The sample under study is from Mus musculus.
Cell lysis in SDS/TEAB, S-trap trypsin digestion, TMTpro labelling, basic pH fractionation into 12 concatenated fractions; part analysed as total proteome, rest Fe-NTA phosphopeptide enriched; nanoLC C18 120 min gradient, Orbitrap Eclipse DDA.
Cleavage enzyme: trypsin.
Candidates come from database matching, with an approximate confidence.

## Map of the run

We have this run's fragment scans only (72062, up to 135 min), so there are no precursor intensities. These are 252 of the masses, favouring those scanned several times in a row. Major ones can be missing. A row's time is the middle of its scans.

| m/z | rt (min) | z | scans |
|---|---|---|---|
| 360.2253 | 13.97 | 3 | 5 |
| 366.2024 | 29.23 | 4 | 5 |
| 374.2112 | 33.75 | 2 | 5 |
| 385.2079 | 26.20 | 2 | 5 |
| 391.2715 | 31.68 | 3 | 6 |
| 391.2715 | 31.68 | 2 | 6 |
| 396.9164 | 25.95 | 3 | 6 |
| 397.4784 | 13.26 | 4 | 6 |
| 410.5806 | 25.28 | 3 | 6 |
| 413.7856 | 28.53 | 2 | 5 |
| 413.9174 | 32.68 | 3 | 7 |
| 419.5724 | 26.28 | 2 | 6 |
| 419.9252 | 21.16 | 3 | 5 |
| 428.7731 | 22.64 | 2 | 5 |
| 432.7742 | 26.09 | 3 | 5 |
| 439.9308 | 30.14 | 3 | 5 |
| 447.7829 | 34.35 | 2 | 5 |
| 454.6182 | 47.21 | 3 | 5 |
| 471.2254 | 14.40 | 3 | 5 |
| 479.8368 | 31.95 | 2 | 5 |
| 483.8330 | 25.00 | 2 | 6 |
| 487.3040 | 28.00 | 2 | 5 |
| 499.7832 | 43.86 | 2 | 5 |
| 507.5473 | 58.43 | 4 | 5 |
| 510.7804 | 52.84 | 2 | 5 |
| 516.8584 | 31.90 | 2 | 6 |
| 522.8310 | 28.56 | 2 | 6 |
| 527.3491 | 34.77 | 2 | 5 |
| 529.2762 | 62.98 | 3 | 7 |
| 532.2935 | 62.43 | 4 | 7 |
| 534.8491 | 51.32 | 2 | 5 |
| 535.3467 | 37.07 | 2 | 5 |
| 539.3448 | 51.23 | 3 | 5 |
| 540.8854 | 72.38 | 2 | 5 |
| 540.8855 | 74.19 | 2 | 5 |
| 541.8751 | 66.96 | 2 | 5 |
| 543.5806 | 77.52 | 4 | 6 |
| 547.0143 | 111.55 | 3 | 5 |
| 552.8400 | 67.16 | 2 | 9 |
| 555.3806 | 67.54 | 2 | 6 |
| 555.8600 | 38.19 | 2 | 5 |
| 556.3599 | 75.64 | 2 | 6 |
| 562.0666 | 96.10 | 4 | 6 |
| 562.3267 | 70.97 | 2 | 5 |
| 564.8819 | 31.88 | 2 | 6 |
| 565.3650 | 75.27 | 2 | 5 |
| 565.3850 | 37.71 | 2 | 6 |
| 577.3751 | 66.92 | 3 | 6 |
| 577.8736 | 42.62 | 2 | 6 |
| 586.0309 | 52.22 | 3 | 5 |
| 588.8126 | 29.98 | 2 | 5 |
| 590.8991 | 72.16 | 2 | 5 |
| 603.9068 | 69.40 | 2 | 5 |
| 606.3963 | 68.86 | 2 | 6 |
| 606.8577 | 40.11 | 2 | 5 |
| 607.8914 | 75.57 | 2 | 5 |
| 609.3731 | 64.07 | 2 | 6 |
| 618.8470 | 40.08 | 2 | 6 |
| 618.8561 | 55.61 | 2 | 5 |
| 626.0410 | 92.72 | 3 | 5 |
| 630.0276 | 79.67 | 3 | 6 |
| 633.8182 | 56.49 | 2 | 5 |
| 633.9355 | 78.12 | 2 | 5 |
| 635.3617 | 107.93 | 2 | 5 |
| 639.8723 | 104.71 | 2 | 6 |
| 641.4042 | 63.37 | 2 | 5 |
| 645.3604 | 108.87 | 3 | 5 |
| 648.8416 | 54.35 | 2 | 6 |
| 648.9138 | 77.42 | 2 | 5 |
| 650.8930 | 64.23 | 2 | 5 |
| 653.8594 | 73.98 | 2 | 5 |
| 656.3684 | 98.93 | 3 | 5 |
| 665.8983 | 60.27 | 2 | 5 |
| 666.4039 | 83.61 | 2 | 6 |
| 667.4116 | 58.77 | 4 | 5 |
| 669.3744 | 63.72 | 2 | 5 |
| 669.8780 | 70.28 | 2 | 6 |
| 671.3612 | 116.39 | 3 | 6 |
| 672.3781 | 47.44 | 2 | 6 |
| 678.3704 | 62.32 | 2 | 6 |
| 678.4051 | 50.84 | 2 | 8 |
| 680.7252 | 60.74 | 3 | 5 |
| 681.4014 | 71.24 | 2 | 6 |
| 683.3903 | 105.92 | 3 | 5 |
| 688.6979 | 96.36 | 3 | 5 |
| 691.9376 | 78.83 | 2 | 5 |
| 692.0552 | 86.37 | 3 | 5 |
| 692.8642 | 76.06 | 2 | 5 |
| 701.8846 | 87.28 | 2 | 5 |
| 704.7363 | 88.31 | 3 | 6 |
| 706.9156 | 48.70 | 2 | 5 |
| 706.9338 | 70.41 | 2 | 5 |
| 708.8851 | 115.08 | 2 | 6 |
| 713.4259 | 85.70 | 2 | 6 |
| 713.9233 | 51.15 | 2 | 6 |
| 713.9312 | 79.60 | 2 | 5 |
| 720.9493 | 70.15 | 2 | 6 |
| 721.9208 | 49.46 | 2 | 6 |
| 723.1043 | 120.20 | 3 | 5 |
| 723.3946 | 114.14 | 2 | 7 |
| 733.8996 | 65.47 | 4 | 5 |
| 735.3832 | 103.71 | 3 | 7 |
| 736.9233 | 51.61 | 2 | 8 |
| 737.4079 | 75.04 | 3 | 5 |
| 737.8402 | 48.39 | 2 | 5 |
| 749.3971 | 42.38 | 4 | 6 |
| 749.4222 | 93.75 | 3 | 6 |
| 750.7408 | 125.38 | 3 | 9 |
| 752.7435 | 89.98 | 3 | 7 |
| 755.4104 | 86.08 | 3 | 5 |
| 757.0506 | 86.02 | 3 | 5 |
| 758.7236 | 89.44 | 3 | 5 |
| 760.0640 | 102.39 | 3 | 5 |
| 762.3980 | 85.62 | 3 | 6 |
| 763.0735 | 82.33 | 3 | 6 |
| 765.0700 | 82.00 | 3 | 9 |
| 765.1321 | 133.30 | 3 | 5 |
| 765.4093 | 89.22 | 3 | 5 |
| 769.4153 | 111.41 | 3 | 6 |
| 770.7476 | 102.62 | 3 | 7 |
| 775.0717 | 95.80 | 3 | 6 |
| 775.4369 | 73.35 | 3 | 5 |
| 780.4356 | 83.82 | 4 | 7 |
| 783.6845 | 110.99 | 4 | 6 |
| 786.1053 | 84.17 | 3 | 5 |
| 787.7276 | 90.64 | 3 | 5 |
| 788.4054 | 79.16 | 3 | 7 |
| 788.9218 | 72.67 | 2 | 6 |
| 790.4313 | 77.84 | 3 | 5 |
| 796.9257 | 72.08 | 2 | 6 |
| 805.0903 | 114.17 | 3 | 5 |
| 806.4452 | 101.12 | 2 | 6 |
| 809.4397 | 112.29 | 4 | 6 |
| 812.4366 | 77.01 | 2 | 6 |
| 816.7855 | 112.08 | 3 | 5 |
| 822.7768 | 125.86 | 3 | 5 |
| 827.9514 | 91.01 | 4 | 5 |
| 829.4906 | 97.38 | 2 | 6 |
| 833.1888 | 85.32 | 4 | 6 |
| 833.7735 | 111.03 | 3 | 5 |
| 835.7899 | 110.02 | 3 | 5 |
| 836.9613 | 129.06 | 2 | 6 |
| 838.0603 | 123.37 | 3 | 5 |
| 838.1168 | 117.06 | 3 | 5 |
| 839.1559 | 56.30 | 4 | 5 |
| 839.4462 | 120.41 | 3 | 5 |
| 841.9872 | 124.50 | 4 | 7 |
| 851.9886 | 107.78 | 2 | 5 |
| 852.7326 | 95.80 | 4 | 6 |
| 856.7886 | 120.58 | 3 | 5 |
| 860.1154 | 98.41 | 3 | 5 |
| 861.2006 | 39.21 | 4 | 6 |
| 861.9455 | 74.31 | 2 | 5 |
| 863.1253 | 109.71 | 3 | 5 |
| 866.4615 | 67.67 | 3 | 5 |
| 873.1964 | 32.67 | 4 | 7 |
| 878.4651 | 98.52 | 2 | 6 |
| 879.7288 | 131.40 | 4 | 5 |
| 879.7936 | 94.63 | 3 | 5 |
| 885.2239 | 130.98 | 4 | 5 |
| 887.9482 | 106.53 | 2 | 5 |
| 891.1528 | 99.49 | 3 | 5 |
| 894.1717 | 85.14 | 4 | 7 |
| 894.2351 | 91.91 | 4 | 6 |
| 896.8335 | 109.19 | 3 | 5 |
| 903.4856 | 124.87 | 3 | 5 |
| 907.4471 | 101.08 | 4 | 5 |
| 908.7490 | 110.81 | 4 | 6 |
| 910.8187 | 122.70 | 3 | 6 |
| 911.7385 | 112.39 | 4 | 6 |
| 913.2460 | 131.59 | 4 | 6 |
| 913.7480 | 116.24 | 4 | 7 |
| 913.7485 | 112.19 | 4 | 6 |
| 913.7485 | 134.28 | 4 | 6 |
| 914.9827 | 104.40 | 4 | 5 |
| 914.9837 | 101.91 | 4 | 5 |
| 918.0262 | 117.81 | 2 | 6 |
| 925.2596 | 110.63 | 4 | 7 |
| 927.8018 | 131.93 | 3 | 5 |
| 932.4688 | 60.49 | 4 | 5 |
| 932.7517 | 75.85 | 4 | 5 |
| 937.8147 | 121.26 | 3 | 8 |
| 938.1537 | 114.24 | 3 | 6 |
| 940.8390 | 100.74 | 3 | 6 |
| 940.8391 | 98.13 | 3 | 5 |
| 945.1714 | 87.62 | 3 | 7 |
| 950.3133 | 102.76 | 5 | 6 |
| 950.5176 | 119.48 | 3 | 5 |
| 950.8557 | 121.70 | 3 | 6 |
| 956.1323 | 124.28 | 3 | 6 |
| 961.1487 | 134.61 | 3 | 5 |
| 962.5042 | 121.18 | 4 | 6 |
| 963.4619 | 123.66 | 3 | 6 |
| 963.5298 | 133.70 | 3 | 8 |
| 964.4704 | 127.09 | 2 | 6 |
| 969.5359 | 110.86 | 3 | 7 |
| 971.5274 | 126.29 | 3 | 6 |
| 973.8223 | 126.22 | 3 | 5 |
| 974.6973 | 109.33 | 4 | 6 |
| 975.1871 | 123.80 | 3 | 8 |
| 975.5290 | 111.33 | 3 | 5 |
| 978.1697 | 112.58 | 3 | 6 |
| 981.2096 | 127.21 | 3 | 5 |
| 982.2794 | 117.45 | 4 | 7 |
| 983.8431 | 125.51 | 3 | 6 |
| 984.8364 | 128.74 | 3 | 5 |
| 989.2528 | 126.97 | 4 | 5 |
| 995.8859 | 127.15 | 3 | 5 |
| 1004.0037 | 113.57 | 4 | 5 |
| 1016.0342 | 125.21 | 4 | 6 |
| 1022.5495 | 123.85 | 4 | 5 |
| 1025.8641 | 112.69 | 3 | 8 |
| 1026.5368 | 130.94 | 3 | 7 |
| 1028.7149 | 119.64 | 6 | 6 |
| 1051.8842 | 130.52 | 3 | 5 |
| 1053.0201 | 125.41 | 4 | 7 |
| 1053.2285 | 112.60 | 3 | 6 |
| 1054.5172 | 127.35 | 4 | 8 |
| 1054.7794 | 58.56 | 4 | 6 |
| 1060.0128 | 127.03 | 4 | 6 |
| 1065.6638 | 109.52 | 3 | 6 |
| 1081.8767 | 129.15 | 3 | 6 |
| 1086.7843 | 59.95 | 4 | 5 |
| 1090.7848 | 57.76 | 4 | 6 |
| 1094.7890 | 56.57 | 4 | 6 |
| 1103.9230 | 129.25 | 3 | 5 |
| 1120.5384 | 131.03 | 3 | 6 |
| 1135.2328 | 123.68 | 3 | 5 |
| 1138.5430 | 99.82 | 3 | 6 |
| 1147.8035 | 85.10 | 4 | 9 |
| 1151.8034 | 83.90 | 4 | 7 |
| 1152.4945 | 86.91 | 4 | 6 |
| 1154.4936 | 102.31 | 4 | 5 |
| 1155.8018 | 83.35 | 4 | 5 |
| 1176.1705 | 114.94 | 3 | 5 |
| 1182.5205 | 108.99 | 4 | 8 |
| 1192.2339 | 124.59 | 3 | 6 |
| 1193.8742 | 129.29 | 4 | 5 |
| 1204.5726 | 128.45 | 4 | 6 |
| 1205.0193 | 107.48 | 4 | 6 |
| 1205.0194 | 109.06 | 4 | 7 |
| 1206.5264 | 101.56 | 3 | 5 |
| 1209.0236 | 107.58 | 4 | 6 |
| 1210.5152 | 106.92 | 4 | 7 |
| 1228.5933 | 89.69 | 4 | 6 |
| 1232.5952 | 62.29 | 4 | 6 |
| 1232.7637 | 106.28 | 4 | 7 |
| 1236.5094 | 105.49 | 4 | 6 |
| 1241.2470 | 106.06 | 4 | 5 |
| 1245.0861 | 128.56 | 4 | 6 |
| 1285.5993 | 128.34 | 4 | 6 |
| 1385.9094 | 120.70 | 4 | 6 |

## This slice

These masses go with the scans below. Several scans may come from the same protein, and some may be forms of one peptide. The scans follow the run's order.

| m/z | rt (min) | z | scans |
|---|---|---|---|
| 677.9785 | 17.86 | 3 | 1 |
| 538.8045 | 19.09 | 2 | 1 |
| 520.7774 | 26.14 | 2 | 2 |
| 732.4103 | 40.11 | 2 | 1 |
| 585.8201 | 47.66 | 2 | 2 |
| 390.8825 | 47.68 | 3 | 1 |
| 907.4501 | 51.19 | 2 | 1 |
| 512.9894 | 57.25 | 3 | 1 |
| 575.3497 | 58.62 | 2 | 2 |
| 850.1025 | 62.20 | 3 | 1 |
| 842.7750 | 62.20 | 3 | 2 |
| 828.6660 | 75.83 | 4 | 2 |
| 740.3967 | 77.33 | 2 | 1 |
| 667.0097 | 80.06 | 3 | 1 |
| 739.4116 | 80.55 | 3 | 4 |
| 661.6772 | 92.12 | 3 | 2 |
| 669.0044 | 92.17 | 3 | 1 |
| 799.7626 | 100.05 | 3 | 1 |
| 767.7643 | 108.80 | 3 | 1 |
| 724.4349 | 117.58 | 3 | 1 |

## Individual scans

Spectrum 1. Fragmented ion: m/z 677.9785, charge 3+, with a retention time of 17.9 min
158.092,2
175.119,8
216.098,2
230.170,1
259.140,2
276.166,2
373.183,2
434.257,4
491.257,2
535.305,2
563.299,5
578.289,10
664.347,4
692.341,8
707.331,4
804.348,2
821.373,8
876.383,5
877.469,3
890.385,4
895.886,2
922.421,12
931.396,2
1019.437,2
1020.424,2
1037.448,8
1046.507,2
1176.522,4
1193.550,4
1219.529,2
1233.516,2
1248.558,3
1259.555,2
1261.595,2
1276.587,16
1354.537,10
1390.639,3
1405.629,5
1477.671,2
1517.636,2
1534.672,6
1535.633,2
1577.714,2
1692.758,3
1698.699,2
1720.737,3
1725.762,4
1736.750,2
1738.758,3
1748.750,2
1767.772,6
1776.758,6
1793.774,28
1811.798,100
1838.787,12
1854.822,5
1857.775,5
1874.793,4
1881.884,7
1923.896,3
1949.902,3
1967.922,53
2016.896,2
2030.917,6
Peak assignments:
ion	m/z
y1-NH3	158.09
y1	175.12
y2-NH3	259.14
y2	276.17
y3-NH3	373.18
b1	434.26
y4	491.26
a2	535.31
b2	563.30
y5	578.29
a3	664.35
b3	692.34
y6	707.33
y7-NH3	804.35
y7	821.37
y8	922.42
y9-H2O	1019.44
y9-NH3	1020.42
y9	1037.45
b6-CH4SO	1046.51
y10-NH3	1176.52
y10	1193.55
b8-CH4SO	1261.60
y11-CH4SO	1276.59
b9-CH4SO	1390.64
y12-CH4SO	1405.63
b10-CH4SO	1477.67
y13-CH4SO	1534.67
b12-CH4SO	1692.76
b12-H2O	1738.76
Likeliest peptide: [+304.2071]-EEEM[+15.9949]RDTNESTNTR (firm)
Source protein: Transmembrane emp24 domain-containing protein 10 (Tmed10, Q9D1D4)

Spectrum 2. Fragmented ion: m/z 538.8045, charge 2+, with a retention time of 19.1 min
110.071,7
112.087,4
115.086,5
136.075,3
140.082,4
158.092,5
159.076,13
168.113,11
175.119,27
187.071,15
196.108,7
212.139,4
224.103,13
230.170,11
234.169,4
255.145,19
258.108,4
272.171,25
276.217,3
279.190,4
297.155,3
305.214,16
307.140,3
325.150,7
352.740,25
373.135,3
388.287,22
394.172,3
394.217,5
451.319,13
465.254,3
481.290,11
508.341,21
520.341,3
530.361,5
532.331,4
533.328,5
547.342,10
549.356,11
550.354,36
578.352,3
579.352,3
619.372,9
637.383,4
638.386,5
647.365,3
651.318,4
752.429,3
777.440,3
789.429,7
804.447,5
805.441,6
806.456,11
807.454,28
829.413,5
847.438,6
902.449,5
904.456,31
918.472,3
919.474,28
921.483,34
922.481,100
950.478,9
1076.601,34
Peak assignments:
ion	m/z
R-NH3 immonium	112.09
y1-NH3	158.09
a2	159.08
y1	175.12
b2	187.07
y2-NH3	255.15
b3	258.11
y2	272.17
intact tag	305.21
b4	373.14
b5-H2O^2+	394.22
y6^2+	481.29
a5	777.44
b5	805.44
parent	1076.60
Likeliest peptide: DAADK[+304.2071]PR (firm)
Source protein: Chromobox protein homolog 3 (Cbx3, P23198)

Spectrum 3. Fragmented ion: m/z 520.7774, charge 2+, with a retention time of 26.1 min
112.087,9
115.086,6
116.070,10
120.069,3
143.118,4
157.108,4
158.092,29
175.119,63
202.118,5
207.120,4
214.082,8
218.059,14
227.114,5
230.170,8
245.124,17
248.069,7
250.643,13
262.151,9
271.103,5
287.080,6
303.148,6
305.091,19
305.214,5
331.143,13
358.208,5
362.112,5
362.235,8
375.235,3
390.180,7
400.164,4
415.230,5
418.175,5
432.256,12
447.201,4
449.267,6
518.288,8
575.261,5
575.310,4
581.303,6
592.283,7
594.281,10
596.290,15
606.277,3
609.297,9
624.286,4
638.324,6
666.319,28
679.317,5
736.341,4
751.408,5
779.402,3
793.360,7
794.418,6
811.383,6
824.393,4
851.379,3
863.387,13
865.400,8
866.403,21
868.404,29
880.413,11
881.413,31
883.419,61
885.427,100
Peak assignments:
ion	m/z
R-NH3 immonium	112.09
y1-H2O	157.11
y1-NH3	158.09
y1	175.12
y2-NH3	245.12
y2	262.15
int(SC[+57.0215]G-H2O)	287.08
int(SC[+57.0215]G)	305.09
intact tag	305.21
int(C[+57.0215]GL)	331.14
y3-NH3	358.21
b1	362.24
y3	375.24
y4-NH3	415.23
int(SC[+57.0215]GL)	418.18
y4	432.26
b2	449.27
y5-NH3	575.26
a3	581.30
y5	592.28
b3	609.30
a4	638.32
b4	666.32
y6	679.32
a5	751.41
b5	779.40
Likeliest peptide: [+304.2071]-GSC[+57.0215]GLSR (firm)
Source protein: Glutamine--fructose-6-phosphate aminotransferase [isomerizing] 1 (Gfpt1, P47856)

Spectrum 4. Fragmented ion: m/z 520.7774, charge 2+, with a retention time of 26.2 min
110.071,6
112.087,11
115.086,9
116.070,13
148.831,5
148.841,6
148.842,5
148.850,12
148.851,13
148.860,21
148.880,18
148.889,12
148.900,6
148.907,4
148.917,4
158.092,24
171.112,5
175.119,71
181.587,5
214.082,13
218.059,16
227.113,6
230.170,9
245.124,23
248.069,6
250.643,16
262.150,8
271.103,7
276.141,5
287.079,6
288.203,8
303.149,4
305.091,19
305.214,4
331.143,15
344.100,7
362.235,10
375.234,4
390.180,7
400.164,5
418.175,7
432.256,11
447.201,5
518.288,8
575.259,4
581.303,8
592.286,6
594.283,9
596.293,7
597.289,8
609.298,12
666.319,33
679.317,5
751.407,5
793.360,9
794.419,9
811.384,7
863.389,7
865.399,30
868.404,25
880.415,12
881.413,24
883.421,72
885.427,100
Same precursor as scan 3 and at about the same time. The peaks in common include scan 3's b3, b4, y1, y2, y3, y4, y5 and y6.
Peak assignments:
ion	m/z
R-NH3 immonium	112.09
y1-NH3	158.09
y1	175.12
y2-NH3	245.12
y2	262.15
int(SC[+57.0215]G-H2O)	287.08
int(SC[+57.0215]G)	305.09
intact tag	305.21
int(C[+57.0215]GL)	331.14
b1	362.24
y3	375.23
int(SC[+57.0215]GL)	418.18
y4	432.26
y5-NH3	575.26
a3	581.30
y5	592.29
b3	609.30
b4	666.32
y6	679.32
Likeliest peptide: [+304.2071]-GSC[+57.0215]GLSR (firm)
Source protein: Glutamine--fructose-6-phosphate aminotransferase [isomerizing] 1 (Gfpt1, P47856)

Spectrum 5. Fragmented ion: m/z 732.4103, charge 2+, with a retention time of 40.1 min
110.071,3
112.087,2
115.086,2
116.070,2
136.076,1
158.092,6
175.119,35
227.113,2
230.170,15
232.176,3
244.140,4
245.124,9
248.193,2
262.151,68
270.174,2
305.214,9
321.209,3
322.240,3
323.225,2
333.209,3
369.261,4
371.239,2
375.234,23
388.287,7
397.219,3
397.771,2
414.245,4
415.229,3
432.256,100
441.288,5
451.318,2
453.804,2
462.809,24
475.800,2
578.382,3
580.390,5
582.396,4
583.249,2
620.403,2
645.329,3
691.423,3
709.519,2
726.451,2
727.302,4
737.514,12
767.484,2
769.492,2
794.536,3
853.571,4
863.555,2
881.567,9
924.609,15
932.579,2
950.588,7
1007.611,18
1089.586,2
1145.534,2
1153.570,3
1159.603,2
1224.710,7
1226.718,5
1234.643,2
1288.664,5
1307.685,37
Compared with scan 3, the neutral mass is about 423.27 Da heavier. The peaks in common include that scan's y1, y2, y3 and y4. Moved by the same mass: that scan's b4 to 1089.59 (b5 here).
Peak assignments:
ion	m/z
R-NH3 immonium	112.09
y1-NH3	158.09
y1	175.12
y2-H2O	244.14
y2-NH3	245.12
y2	262.15
intact tag	305.21
y3	375.23
y4-H2O	414.25
y4-NH3	415.23
y4	432.26
y5	583.25
a1	709.52
y7	727.30
b1	737.51
b2	794.54
a3	853.57
b3-H2O	863.56
b3	881.57
b5	1089.59
Likeliest peptide: [+304.2071]-K[+304.2071]GSC[+47.9847]GLSR (good)
Source protein: Glutamine--fructose-6-phosphate aminotransferase [isomerizing] 1 (Gfpt1, P47856)

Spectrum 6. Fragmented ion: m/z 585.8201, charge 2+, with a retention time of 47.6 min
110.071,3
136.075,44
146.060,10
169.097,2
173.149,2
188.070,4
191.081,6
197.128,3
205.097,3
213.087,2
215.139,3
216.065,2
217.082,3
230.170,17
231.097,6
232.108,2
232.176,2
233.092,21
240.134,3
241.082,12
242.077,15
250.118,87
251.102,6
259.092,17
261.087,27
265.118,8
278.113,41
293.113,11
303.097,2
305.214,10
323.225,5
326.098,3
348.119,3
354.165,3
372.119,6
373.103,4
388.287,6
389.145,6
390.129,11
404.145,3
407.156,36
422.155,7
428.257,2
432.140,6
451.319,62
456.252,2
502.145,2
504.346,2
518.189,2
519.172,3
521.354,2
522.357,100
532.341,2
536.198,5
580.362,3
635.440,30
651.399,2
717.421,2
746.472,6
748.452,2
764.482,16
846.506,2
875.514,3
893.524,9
Peak assignments:
ion	m/z
Y immonium	136.08
int(EE-CO)	231.10
int(EE-H2O)	241.08
a2	250.12
int(EE)	259.09
b2-NH3	261.09
int(YE-CO)	265.12
b2	278.11
int(YE)	293.11
intact tag	305.21
b3-H2O	389.15
b3-NH3	390.13
int(YEE-H2O)	404.15
b3	407.16
int(YEE)	422.16
y1	451.32
y2-H2O	504.35
b4-H2O	518.19
b4-NH3	519.17
y2	522.36
b4	536.20
y3	635.44
y4-H2O	746.47
y4	764.48
y5-H2O	875.51
y5	893.52
Likeliest peptide: NYEEIAK[+304.2071] (firm)
Source protein: Transmembrane emp24 domain-containing protein 10 (Tmed10, Q9D1D4)

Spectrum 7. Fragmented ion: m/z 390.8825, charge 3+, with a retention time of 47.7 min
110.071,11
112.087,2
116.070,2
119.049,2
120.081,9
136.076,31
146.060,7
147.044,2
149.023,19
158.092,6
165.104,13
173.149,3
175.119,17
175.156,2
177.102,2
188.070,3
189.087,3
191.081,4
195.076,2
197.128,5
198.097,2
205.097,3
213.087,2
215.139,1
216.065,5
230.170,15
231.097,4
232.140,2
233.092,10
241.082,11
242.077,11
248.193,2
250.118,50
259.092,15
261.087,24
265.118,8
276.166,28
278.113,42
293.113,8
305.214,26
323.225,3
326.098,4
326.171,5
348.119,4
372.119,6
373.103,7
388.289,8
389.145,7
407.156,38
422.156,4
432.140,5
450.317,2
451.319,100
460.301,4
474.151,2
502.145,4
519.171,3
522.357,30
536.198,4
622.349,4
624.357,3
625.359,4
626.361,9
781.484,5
Same neutral mass as scan 6, in a different charge state and at about the same time. The peaks in common include scan 6's b2, b3, b4, y1 and y2.
Peak assignments:
ion	m/z
Y immonium	136.08
int(EE-CO)	231.10
int(EE-H2O)	241.08
a2	250.12
int(EE)	259.09
b2-NH3	261.09
int(YE-CO)	265.12
b2	278.11
int(YE)	293.11
intact tag	305.21
b3-H2O	389.15
b3	407.16
int(YEE)	422.16
y1	451.32
b4-NH3	519.17
y2	522.36
b4	536.20
Likeliest peptide: NYEEIAK[+304.2071] (firm)
Source protein: Transmembrane emp24 domain-containing protein 10 (Tmed10, Q9D1D4)

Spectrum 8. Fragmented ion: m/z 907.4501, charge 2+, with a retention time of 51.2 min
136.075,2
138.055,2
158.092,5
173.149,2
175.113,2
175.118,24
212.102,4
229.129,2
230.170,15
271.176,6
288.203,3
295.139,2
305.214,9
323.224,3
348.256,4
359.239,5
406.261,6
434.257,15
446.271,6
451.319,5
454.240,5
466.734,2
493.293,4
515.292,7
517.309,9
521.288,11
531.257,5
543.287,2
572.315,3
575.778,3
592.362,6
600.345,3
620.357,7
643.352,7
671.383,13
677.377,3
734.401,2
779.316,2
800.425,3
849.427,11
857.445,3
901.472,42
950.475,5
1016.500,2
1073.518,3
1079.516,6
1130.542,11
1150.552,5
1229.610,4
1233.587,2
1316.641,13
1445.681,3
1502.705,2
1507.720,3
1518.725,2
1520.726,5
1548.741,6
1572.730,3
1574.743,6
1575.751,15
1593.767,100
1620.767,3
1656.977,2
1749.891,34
Peak assignments:
ion	m/z
y1-NH3	158.09
y1	175.12
y2-NH3	271.18
y2	288.20
intact tag	305.21
y3	359.24
a1	406.26
b1	434.26
y4	446.27
a2	493.29
y5	517.31
b2	521.29
a3	592.36
y6-CH4SO	600.35
b3	620.36
y7-CH4SO	671.38
b4	677.38
b5	734.40
y8-CH4SO	800.43
b6	849.43
y9-CH4SO	901.47
b7	950.48
y10-CH4SO	1016.50
y11-CH4SO	1073.52
b8	1079.52
y12-CH4SO	1130.54
b9	1150.55
y13-CH4SO	1229.61
b10-CH4SO	1233.59
y14-CH4SO	1316.64
Likeliest peptide: [+304.2071]-ESVGGDTEAM[+15.9949]ASALR (firm)
Source protein: Mannose-6-phosphate isomerase (Mpi, Q924M7)

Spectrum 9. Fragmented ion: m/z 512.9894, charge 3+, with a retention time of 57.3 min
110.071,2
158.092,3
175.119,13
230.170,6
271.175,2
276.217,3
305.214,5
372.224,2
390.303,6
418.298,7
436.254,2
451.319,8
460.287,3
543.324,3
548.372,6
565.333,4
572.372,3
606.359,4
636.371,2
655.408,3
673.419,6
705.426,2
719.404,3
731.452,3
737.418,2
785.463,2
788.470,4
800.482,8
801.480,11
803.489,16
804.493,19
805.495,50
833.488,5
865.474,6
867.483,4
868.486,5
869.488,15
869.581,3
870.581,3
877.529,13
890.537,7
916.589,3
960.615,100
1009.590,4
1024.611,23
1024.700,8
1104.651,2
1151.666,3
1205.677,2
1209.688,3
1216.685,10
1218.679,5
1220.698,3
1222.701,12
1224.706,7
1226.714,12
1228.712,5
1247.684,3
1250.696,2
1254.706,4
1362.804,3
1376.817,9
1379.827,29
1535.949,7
Peak assignments:
ion	m/z
intact tag	305.21
b1	436.25
y1	451.32
y2	548.37
b3	606.36
b4	705.43
a5	805.50
b5	833.49
Likeliest peptide: [+304.2071]-MLGVQRPK[+304.2071] (good)
Source protein: Myb-binding protein 1A (Mybbp1a, Q7TPV4)

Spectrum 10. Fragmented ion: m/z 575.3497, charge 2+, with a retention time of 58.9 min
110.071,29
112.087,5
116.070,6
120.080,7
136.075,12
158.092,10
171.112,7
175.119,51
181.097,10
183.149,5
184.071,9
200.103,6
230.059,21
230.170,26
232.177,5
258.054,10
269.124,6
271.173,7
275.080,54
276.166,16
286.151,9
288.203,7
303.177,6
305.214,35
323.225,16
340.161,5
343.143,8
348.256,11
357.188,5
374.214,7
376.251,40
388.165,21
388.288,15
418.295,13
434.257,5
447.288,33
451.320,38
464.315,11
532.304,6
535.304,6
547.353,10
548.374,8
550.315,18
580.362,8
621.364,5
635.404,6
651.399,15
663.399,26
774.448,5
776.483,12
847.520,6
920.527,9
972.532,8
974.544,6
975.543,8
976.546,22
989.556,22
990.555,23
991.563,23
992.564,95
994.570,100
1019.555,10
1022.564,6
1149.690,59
Peak assignments:
ion	m/z
R-NH3 immonium	112.09
y1-NH3	158.09
y1	175.12
y2-NH3	286.15
y2	303.18
intact tag	305.21
a1	348.26
y3-NH3	357.19
y3	374.21
b1	376.25
b3-H2O	532.30
b3	550.32
a4	635.40
b4	663.40
y7	774.45
b5	776.48
b6	847.52
parent	1149.69
Likeliest peptide: [+304.2071]-ASSLLAQR (firm)
Source protein: Etoposide-induced protein 2.4 (Ei24, Q61070)

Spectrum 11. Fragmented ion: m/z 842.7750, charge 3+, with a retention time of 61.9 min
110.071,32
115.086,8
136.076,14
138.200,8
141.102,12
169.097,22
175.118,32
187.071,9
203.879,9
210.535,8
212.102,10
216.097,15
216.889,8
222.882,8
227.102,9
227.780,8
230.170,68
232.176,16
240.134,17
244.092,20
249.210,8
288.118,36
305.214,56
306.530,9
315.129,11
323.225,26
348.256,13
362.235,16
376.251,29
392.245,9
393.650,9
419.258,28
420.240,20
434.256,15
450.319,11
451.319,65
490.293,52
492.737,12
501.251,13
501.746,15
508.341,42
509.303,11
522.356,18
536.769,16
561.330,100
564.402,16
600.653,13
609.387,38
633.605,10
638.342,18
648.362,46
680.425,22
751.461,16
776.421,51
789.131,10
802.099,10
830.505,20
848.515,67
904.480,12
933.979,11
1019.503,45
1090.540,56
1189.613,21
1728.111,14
Peak assignments:
ion	m/z
int(PA-CO)	141.10
int(PA)	169.10
int(DA)	187.07
int(SQ)	216.10
int(PAA)	240.13
int(QD)	244.09
int(TEG)	288.12
intact tag	305.21
int(QDA)	315.13
b1	419.26
y1	451.32
b2	490.29
y2	508.34
b3	561.33
y3	609.39
b4	648.36
y4	680.43
y5	751.46
b5	776.42
y6-H2O	830.51
y6	848.52
b6	904.48
b7	1019.50
b8	1090.54
b9	1189.61
Likeliest peptide: [+304.2071]-NAASQQDAVTEGAMPAATGK[+304.2071] (firm)
Source protein: Myb-binding protein 1A (Mybbp1a, Q7TPV4)

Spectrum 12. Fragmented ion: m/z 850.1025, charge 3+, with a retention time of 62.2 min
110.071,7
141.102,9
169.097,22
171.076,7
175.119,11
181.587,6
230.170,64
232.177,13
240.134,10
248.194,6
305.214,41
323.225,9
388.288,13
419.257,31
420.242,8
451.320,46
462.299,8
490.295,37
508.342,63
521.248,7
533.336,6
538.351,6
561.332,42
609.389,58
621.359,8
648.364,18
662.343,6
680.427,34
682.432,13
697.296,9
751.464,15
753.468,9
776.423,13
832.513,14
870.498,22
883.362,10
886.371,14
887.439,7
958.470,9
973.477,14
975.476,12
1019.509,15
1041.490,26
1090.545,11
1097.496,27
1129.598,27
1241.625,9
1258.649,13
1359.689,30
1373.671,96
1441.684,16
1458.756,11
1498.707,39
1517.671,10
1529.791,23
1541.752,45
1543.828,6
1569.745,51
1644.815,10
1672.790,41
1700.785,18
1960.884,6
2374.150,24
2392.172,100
Relative to scan 11, this peptide measures about 21.98 Da heavier. Shared peaks include scan 11's b5, b7, b8, y1, y2, y3, y4 and y5.
Peak assignments:
ion	m/z
int(PA-CO)	141.10
int(PA)	169.10
int(PAA)	240.13
intact tag	305.21
b1	419.26
y1	451.32
a2	462.30
b2	490.30
y2	508.34
a3	533.34
b3	561.33
y3	609.39
b4	648.36
y4	680.43
y5	751.46
b5	776.42
b7	1019.51
b8	1090.55
y10-NH3	1241.63
y10	1258.65
y11	1359.69
b11	1441.68
y12	1458.76
b12	1498.71
y13	1529.79
a13	1541.75
b13	1569.75
y14	1644.82
a14	1672.79
b14	1700.79
Likeliest peptide: [+304.2071]-NAASQQDAVTEGAMPAATGK[+304.2071], carrying a sodium ion in place of a proton (+21.982 Da) at an undetermined site (good)
Source protein: Myb-binding protein 1A (Mybbp1a, Q7TPV4)

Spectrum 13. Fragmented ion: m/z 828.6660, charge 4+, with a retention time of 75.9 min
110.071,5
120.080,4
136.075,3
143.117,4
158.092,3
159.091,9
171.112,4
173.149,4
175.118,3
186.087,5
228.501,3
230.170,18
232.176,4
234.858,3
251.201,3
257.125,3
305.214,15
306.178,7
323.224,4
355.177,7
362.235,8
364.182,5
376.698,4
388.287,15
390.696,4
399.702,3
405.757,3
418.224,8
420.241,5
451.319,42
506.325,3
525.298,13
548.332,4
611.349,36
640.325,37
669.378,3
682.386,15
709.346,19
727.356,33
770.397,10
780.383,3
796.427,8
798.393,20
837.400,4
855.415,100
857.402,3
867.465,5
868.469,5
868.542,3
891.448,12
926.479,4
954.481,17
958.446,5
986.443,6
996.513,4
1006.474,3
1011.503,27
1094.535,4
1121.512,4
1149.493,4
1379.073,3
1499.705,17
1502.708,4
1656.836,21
Peak assignments:
ion	m/z
Y immonium	136.08
int(GL-CO)	143.12
int(AN-CO)	158.09
W immonium	159.09
int(GL)	171.11
int(AN)	186.09
int(ANA)	257.13
intact tag	305.21
y2^2+	306.18
b1	362.24
y1	451.32
b2	525.30
int(DK[+304.2071])	548.33
y2	611.35
b3	640.33
y3	682.39
b4-H2O	709.35
b4	727.36
a5	770.40
b5-H2O	780.38
y4	796.43
b5	798.39
b6-H2O	837.40
b6	855.42
y5	867.47
y5 iso1	868.47
y20^3+	891.45
b7	954.48
y6	996.51
b8	1011.50
y14^2+	1094.54
Likeliest peptide: [+304.2071]-GYDSAGVGLDGGNDK[+304.2071]DWEANAC[+57.0215]K[+304.2071] (firm)
Source protein: Glutamine--fructose-6-phosphate aminotransferase [isomerizing] 1 (Gfpt1, P47856)

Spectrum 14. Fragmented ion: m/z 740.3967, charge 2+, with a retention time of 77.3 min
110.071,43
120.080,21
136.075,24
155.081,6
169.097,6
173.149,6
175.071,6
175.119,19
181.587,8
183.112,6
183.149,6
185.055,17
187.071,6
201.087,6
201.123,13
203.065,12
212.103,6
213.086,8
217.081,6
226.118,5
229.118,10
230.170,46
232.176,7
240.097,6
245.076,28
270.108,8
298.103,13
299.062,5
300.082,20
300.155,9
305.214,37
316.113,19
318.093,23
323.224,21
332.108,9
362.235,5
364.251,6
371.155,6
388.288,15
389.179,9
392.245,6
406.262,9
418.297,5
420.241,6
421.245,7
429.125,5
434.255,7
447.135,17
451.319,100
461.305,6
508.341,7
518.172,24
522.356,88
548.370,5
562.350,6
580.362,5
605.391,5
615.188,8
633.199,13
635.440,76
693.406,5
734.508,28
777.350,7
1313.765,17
Peak assignments:
ion	m/z
a2	175.07
b2-H2O	185.06
int(AD)	187.07
int(EA)	201.09
int(DL-CO)	201.12
b2	203.07
int(DE-CO)	217.08
int(DL)	229.12
int(DE)	245.08
int(DEA-H2O)	298.10
b3-H2O	300.08
int(ADL)	300.16
intact tag	305.21
int(DEA)	316.11
b3	318.09
int(SDE)	332.11
b4-H2O	429.13
b4	447.14
y1	451.32
b5	518.17
y2	522.36
b6-H2O	615.19
b6	633.20
y3	635.44
y4	734.51
Likeliest peptide: DSDEADLVLAK[+304.2071] (firm)
Source protein: Chromobox protein homolog 3 (Cbx3, P23198)

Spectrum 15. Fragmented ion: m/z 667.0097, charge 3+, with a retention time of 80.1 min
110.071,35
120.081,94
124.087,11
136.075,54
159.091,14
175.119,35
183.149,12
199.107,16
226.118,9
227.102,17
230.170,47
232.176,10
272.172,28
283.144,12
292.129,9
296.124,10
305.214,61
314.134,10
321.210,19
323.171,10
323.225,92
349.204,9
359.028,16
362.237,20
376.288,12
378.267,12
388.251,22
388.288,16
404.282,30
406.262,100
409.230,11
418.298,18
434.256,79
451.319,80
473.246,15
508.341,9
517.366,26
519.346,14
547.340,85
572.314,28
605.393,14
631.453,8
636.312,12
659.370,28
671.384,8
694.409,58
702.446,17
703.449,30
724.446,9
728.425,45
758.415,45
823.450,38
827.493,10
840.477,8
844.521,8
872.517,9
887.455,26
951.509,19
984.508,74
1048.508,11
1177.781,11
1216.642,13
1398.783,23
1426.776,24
Peak assignments:
ion	m/z
F immonium	120.08
y1	175.12
int(PES-H2O)	296.12
intact tag	305.21
int(PES)	314.13
a1	406.26
b1	434.26
y4-CH4SO	473.25
a2	519.35
b2	547.34
y5-CH4SO	572.31
y5	636.31
y6-CH4SO	671.38
b3	694.41
y7-CH4SO	758.42
b4	823.45
y8-CH4SO	887.46
b5	951.51
y9-CH4SO	984.51
y9	1048.51
Likeliest peptide: [+304.2071]-EIFEQPESVVNTM[+15.9949]R (firm)
Source protein: Glutamine--fructose-6-phosphate aminotransferase [isomerizing] 1 (Gfpt1, P47856)

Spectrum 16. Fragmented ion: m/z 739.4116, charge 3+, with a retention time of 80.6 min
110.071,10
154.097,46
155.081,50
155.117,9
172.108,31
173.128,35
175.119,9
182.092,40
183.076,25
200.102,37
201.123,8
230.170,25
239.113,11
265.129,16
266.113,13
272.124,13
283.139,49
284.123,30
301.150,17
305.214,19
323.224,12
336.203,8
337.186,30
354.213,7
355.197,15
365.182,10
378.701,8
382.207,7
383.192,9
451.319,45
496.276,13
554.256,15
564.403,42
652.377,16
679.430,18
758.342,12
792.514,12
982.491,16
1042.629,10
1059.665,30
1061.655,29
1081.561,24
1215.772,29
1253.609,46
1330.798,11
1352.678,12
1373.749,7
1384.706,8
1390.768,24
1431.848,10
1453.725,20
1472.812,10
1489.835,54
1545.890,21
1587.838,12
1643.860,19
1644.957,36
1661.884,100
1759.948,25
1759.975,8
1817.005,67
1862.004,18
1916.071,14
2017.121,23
Peak assignments:
ion	m/z
int(PG)	155.08
a2	172.11
int(TV-CO)	173.13
b2-H2O	182.09
b2-NH3	183.08
b2	200.10
int(TV)	201.12
int(VGD)	272.12
b3-H2O	283.14
b3-NH3	284.12
b3	301.15
intact tag	305.21
b4-H2O	382.21
b4-NH3	383.19
y1	451.32
int(PGLLD)	496.28
b6-H2O	554.26
y2	564.40
y3	679.43
y4	792.51
y7	1059.67
y8	1215.77
y9	1330.80
y10	1431.85
y11	1545.89
y12	1644.96
y13	1759.98
y14	1817.01
y15	1916.07
y16	2017.12
Likeliest peptide: QATVGDVNTDRPGLLDLK[+304.2071] (firm)
Source protein: Acyl-CoA-binding protein (Dbi, P31786)

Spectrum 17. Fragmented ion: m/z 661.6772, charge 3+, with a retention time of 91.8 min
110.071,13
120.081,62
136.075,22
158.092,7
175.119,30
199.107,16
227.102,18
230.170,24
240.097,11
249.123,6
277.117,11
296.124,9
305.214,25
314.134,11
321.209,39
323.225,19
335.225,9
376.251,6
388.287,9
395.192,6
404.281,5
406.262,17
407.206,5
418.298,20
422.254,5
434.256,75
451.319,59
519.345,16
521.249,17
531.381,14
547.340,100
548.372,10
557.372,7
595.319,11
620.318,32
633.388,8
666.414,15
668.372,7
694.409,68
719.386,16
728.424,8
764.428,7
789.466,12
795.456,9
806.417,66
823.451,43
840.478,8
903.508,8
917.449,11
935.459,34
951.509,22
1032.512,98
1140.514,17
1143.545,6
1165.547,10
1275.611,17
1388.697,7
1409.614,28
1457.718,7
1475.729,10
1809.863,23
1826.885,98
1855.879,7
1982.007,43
Compared with scan 15, this peptide measures about 16.00 Da lighter. Recurring here: scan 15's b1, b2, b3, b4, b5 and y1. Moved by the same mass: scan 15's y5 to 620.32, y9 to 1032.51.
Peak assignments:
ion	m/z
F immonium	120.08
y1-NH3	158.09
y1	175.12
int(PE-CO)	199.11
int(PE)	227.10
int(FE-CO)	249.12
int(FE)	277.12
int(PES-H2O)	296.12
intact tag	305.21
int(PES)	314.13
a1	406.26
y3	407.21
b1	434.26
a2	519.35
y4	521.25
b2	547.34
y5	620.32
a3	666.41
b3	694.41
y6	719.39
a4	795.46
y7	806.42
b4	823.45
y8-H2O	917.45
y8	935.46
b5	951.51
y9	1032.51
y10-NH3	1143.55
Likeliest peptide: [+304.2071]-EIFEQPESVVNTMR (firm)
Source protein: Glutamine--fructose-6-phosphate aminotransferase [isomerizing] 1 (Gfpt1, P47856)

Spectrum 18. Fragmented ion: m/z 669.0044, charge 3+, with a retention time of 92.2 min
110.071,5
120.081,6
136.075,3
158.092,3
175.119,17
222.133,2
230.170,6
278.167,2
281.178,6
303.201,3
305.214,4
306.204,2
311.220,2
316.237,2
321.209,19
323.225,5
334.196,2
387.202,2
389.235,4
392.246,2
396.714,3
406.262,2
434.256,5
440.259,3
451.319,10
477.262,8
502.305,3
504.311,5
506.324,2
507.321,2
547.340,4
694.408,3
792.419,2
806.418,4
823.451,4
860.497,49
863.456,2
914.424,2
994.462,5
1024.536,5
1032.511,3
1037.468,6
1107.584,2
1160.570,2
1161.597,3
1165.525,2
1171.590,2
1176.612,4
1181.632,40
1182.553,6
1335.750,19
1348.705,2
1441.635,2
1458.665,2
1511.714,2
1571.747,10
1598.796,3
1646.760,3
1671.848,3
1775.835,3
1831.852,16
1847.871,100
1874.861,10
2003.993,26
Relative to scan 17, this peptide measures about 21.98 Da heavier. Shared peaks include scan 17's b1, b2, b3, b4, y1 and y7.
Peak assignments:
ion	m/z
F immonium	120.08
y1-NH3	158.09
y1	175.12
intact tag	305.21
a1	406.26
b1	434.26
b2	547.34
b3	694.41
y7	806.42
b4	823.45
y9-NH3	1037.47
y10-NH3	1165.53
y10	1182.55
y12-NH3	1441.64
y12	1458.67
y13	1571.75
b11	1598.80
Likeliest peptide: [+304.2071]-EIFEQPESVVNTMR + a sodium ion in place of a proton (+21.982 Da) (site open) (good)
Source protein: Glutamine--fructose-6-phosphate aminotransferase [isomerizing] 1 (Gfpt1, P47856)

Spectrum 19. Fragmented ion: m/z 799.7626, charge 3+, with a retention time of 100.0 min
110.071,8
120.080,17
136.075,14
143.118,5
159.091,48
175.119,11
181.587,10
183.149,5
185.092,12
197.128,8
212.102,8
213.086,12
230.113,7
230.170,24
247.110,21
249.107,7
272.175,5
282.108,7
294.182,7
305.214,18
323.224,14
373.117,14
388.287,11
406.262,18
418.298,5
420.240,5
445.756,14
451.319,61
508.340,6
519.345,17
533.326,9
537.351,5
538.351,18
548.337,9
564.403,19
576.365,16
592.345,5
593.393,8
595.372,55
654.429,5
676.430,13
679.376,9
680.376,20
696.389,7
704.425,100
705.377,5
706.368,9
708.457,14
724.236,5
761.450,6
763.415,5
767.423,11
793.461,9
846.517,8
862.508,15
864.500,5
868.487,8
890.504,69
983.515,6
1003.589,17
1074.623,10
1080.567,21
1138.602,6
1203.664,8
Peak assignments:
ion	m/z
W immonium	159.09
int(PD-CO)	185.09
int(NP)	212.10
int(PD)	213.09
intact tag	305.21
int(PDC[+57.0215])	373.12
b1	406.26
y1	451.32
b2	519.35
y2	538.35
b3	576.37
y3	595.37
a4	676.43
b4	704.43
y4	708.46
a5	862.51
y5	868.49
b5	890.50
y6	983.52
b6	1003.59
b7	1074.62
y7	1080.57
b8	1203.66
Likeliest peptide: [+304.2071]-TLGQWIAENPDC[+57.0215]LGSK[+304.2071] (firm)
Source protein: Mannose-6-phosphate isomerase (Mpi, Q924M7)

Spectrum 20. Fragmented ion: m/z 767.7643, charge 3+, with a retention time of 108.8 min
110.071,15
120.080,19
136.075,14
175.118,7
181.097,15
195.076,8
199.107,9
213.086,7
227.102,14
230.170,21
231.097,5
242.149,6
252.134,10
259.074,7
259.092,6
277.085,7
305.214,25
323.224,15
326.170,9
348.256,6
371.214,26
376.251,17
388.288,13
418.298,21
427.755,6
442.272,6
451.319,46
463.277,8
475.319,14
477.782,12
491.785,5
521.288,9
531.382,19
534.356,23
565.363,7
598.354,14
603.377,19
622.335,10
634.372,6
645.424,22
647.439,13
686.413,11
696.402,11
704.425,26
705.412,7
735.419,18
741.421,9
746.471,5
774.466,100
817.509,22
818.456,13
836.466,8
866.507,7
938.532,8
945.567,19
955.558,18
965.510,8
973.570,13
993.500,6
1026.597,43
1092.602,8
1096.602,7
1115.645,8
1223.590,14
Peak assignments:
ion	m/z
intact tag	305.21
a1	348.26
b1	376.25
y1	451.32
b2	475.32
y2-CH4SO	534.36
y2	598.35
b3	603.38
y3-CH4SO	647.44
b4-H2O	686.41
b4	704.43
b5	817.51
b6	945.57
b7	1092.60
Likeliest peptide: [+304.2071]-AVQTLQM[+15.9949]ELQQIM[+15.9949]K[+304.2071] (firm)
Source protein: Glutamine--fructose-6-phosphate aminotransferase [isomerizing] 1 (Gfpt1, P47856)
Probably mixed in: [+304.2071]-SETITEEELVGLMNK[+304.2071] (3+), giving b2 521.29, y2 565.36, b3 622.34, y3 696.40, b4 735.42, b5 836.47, y5 866.51, b6 965.51, b8 1223.59

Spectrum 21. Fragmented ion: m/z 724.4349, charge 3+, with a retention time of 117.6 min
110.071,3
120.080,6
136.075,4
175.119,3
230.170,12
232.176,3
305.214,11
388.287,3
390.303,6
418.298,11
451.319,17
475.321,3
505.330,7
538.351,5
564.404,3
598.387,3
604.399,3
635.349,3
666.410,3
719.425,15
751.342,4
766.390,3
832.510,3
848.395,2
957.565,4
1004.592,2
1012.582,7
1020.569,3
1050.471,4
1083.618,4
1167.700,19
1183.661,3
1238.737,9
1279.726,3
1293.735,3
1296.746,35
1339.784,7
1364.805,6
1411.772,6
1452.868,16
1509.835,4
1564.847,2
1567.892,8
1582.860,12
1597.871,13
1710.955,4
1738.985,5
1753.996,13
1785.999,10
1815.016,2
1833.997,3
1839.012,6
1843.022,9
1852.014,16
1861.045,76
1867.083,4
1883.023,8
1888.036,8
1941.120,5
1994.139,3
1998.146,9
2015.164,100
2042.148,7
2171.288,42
Peak assignments: no assignments
Likeliest peptide: not identified

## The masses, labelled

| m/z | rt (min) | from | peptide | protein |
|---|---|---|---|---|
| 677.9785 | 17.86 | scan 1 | [+304.2071]-EEEM[+15.9949]RDTNESTNTR | Tmed10 |
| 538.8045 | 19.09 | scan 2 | DAADK[+304.2071]PR | Cbx3 |
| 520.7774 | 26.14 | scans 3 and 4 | [+304.2071]-GSC[+57.0215]GLSR | Gfpt1 |
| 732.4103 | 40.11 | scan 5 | [+304.2071]-K[+304.2071]GSC[+47.9847]GLSR | Gfpt1 |
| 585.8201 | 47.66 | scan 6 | NYEEIAK[+304.2071] | Tmed10 |
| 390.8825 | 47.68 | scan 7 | NYEEIAK[+304.2071] | Tmed10 |
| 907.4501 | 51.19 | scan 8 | [+304.2071]-ESVGGDTEAM[+15.9949]ASALR | Mpi |
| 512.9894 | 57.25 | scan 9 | [+304.2071]-MLGVQRPK[+304.2071] | Mybbp1a |
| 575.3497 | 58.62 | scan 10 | [+304.2071]-ASSLLAQR | Ei24 |
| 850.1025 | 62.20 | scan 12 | [+304.2071]-NAASQQDAVTEGAMPAATGK[+304.2071] with a sodium ion in place of a proton (+21.982 Da); the site is not settled | Mybbp1a |
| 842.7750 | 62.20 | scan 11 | [+304.2071]-NAASQQDAVTEGAMPAATGK[+304.2071] | Mybbp1a |
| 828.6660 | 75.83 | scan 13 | [+304.2071]-GYDSAGVGLDGGNDK[+304.2071]DWEANAC[+57.0215]K[+304.2071] | Gfpt1 |
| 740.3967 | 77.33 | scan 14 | DSDEADLVLAK[+304.2071] | Cbx3 |
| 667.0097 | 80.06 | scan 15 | [+304.2071]-EIFEQPESVVNTM[+15.9949]R | Gfpt1 |
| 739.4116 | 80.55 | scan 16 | QATVGDVNTDRPGLLDLK[+304.2071] | Dbi |
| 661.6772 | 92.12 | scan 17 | [+304.2071]-EIFEQPESVVNTMR | Gfpt1 |
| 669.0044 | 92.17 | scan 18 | [+304.2071]-EIFEQPESVVNTMR with a sodium ion in place of a proton (+21.982 Da) (unlocalised) | Gfpt1 |
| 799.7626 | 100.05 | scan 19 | [+304.2071]-TLGQWIAENPDC[+57.0215]LGSK[+304.2071] | Mpi |
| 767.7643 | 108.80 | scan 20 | [+304.2071]-AVQTLQM[+15.9949]ELQQIM[+15.9949]K[+304.2071] | Gfpt1 |
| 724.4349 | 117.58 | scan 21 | unassigned | - |

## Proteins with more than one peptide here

- Scans 1, 6 and 7: 2 peptides of Transmembrane emp24 domain-containing protein 10 (Tmed10, Q9D1D4). These scans cover residues 134-140 and 172-185 of its 219 residues.
- Scans 2 and 14: 2 peptides of Chromobox protein homolog 3 (Cbx3, P23198). These scans cover residues 109-115 and 144-154 of its 183 residues.
- Scans 3, 4, 5, 13, 15, 17, 18 and 20: 5 peptides of Glutamine--fructose-6-phosphate aminotransferase [isomerizing] 1 (Gfpt1, P47856). These scans cover residues 34-56, 249-256, 321-334 and 344-357 of its 697 residues.
- Scans 8 and 19: 2 peptides of Mannose-6-phosphate isomerase (Mpi, Q924M7). These scans cover residues 70-85 and 181-195 of its 423 residues.
- Scans 9, 11 and 12: 2 peptides of Myb-binding protein 1A (Mybbp1a, Q7TPV4). These scans cover residues 1142-1149 and 1195-1214 of its 1344 residues.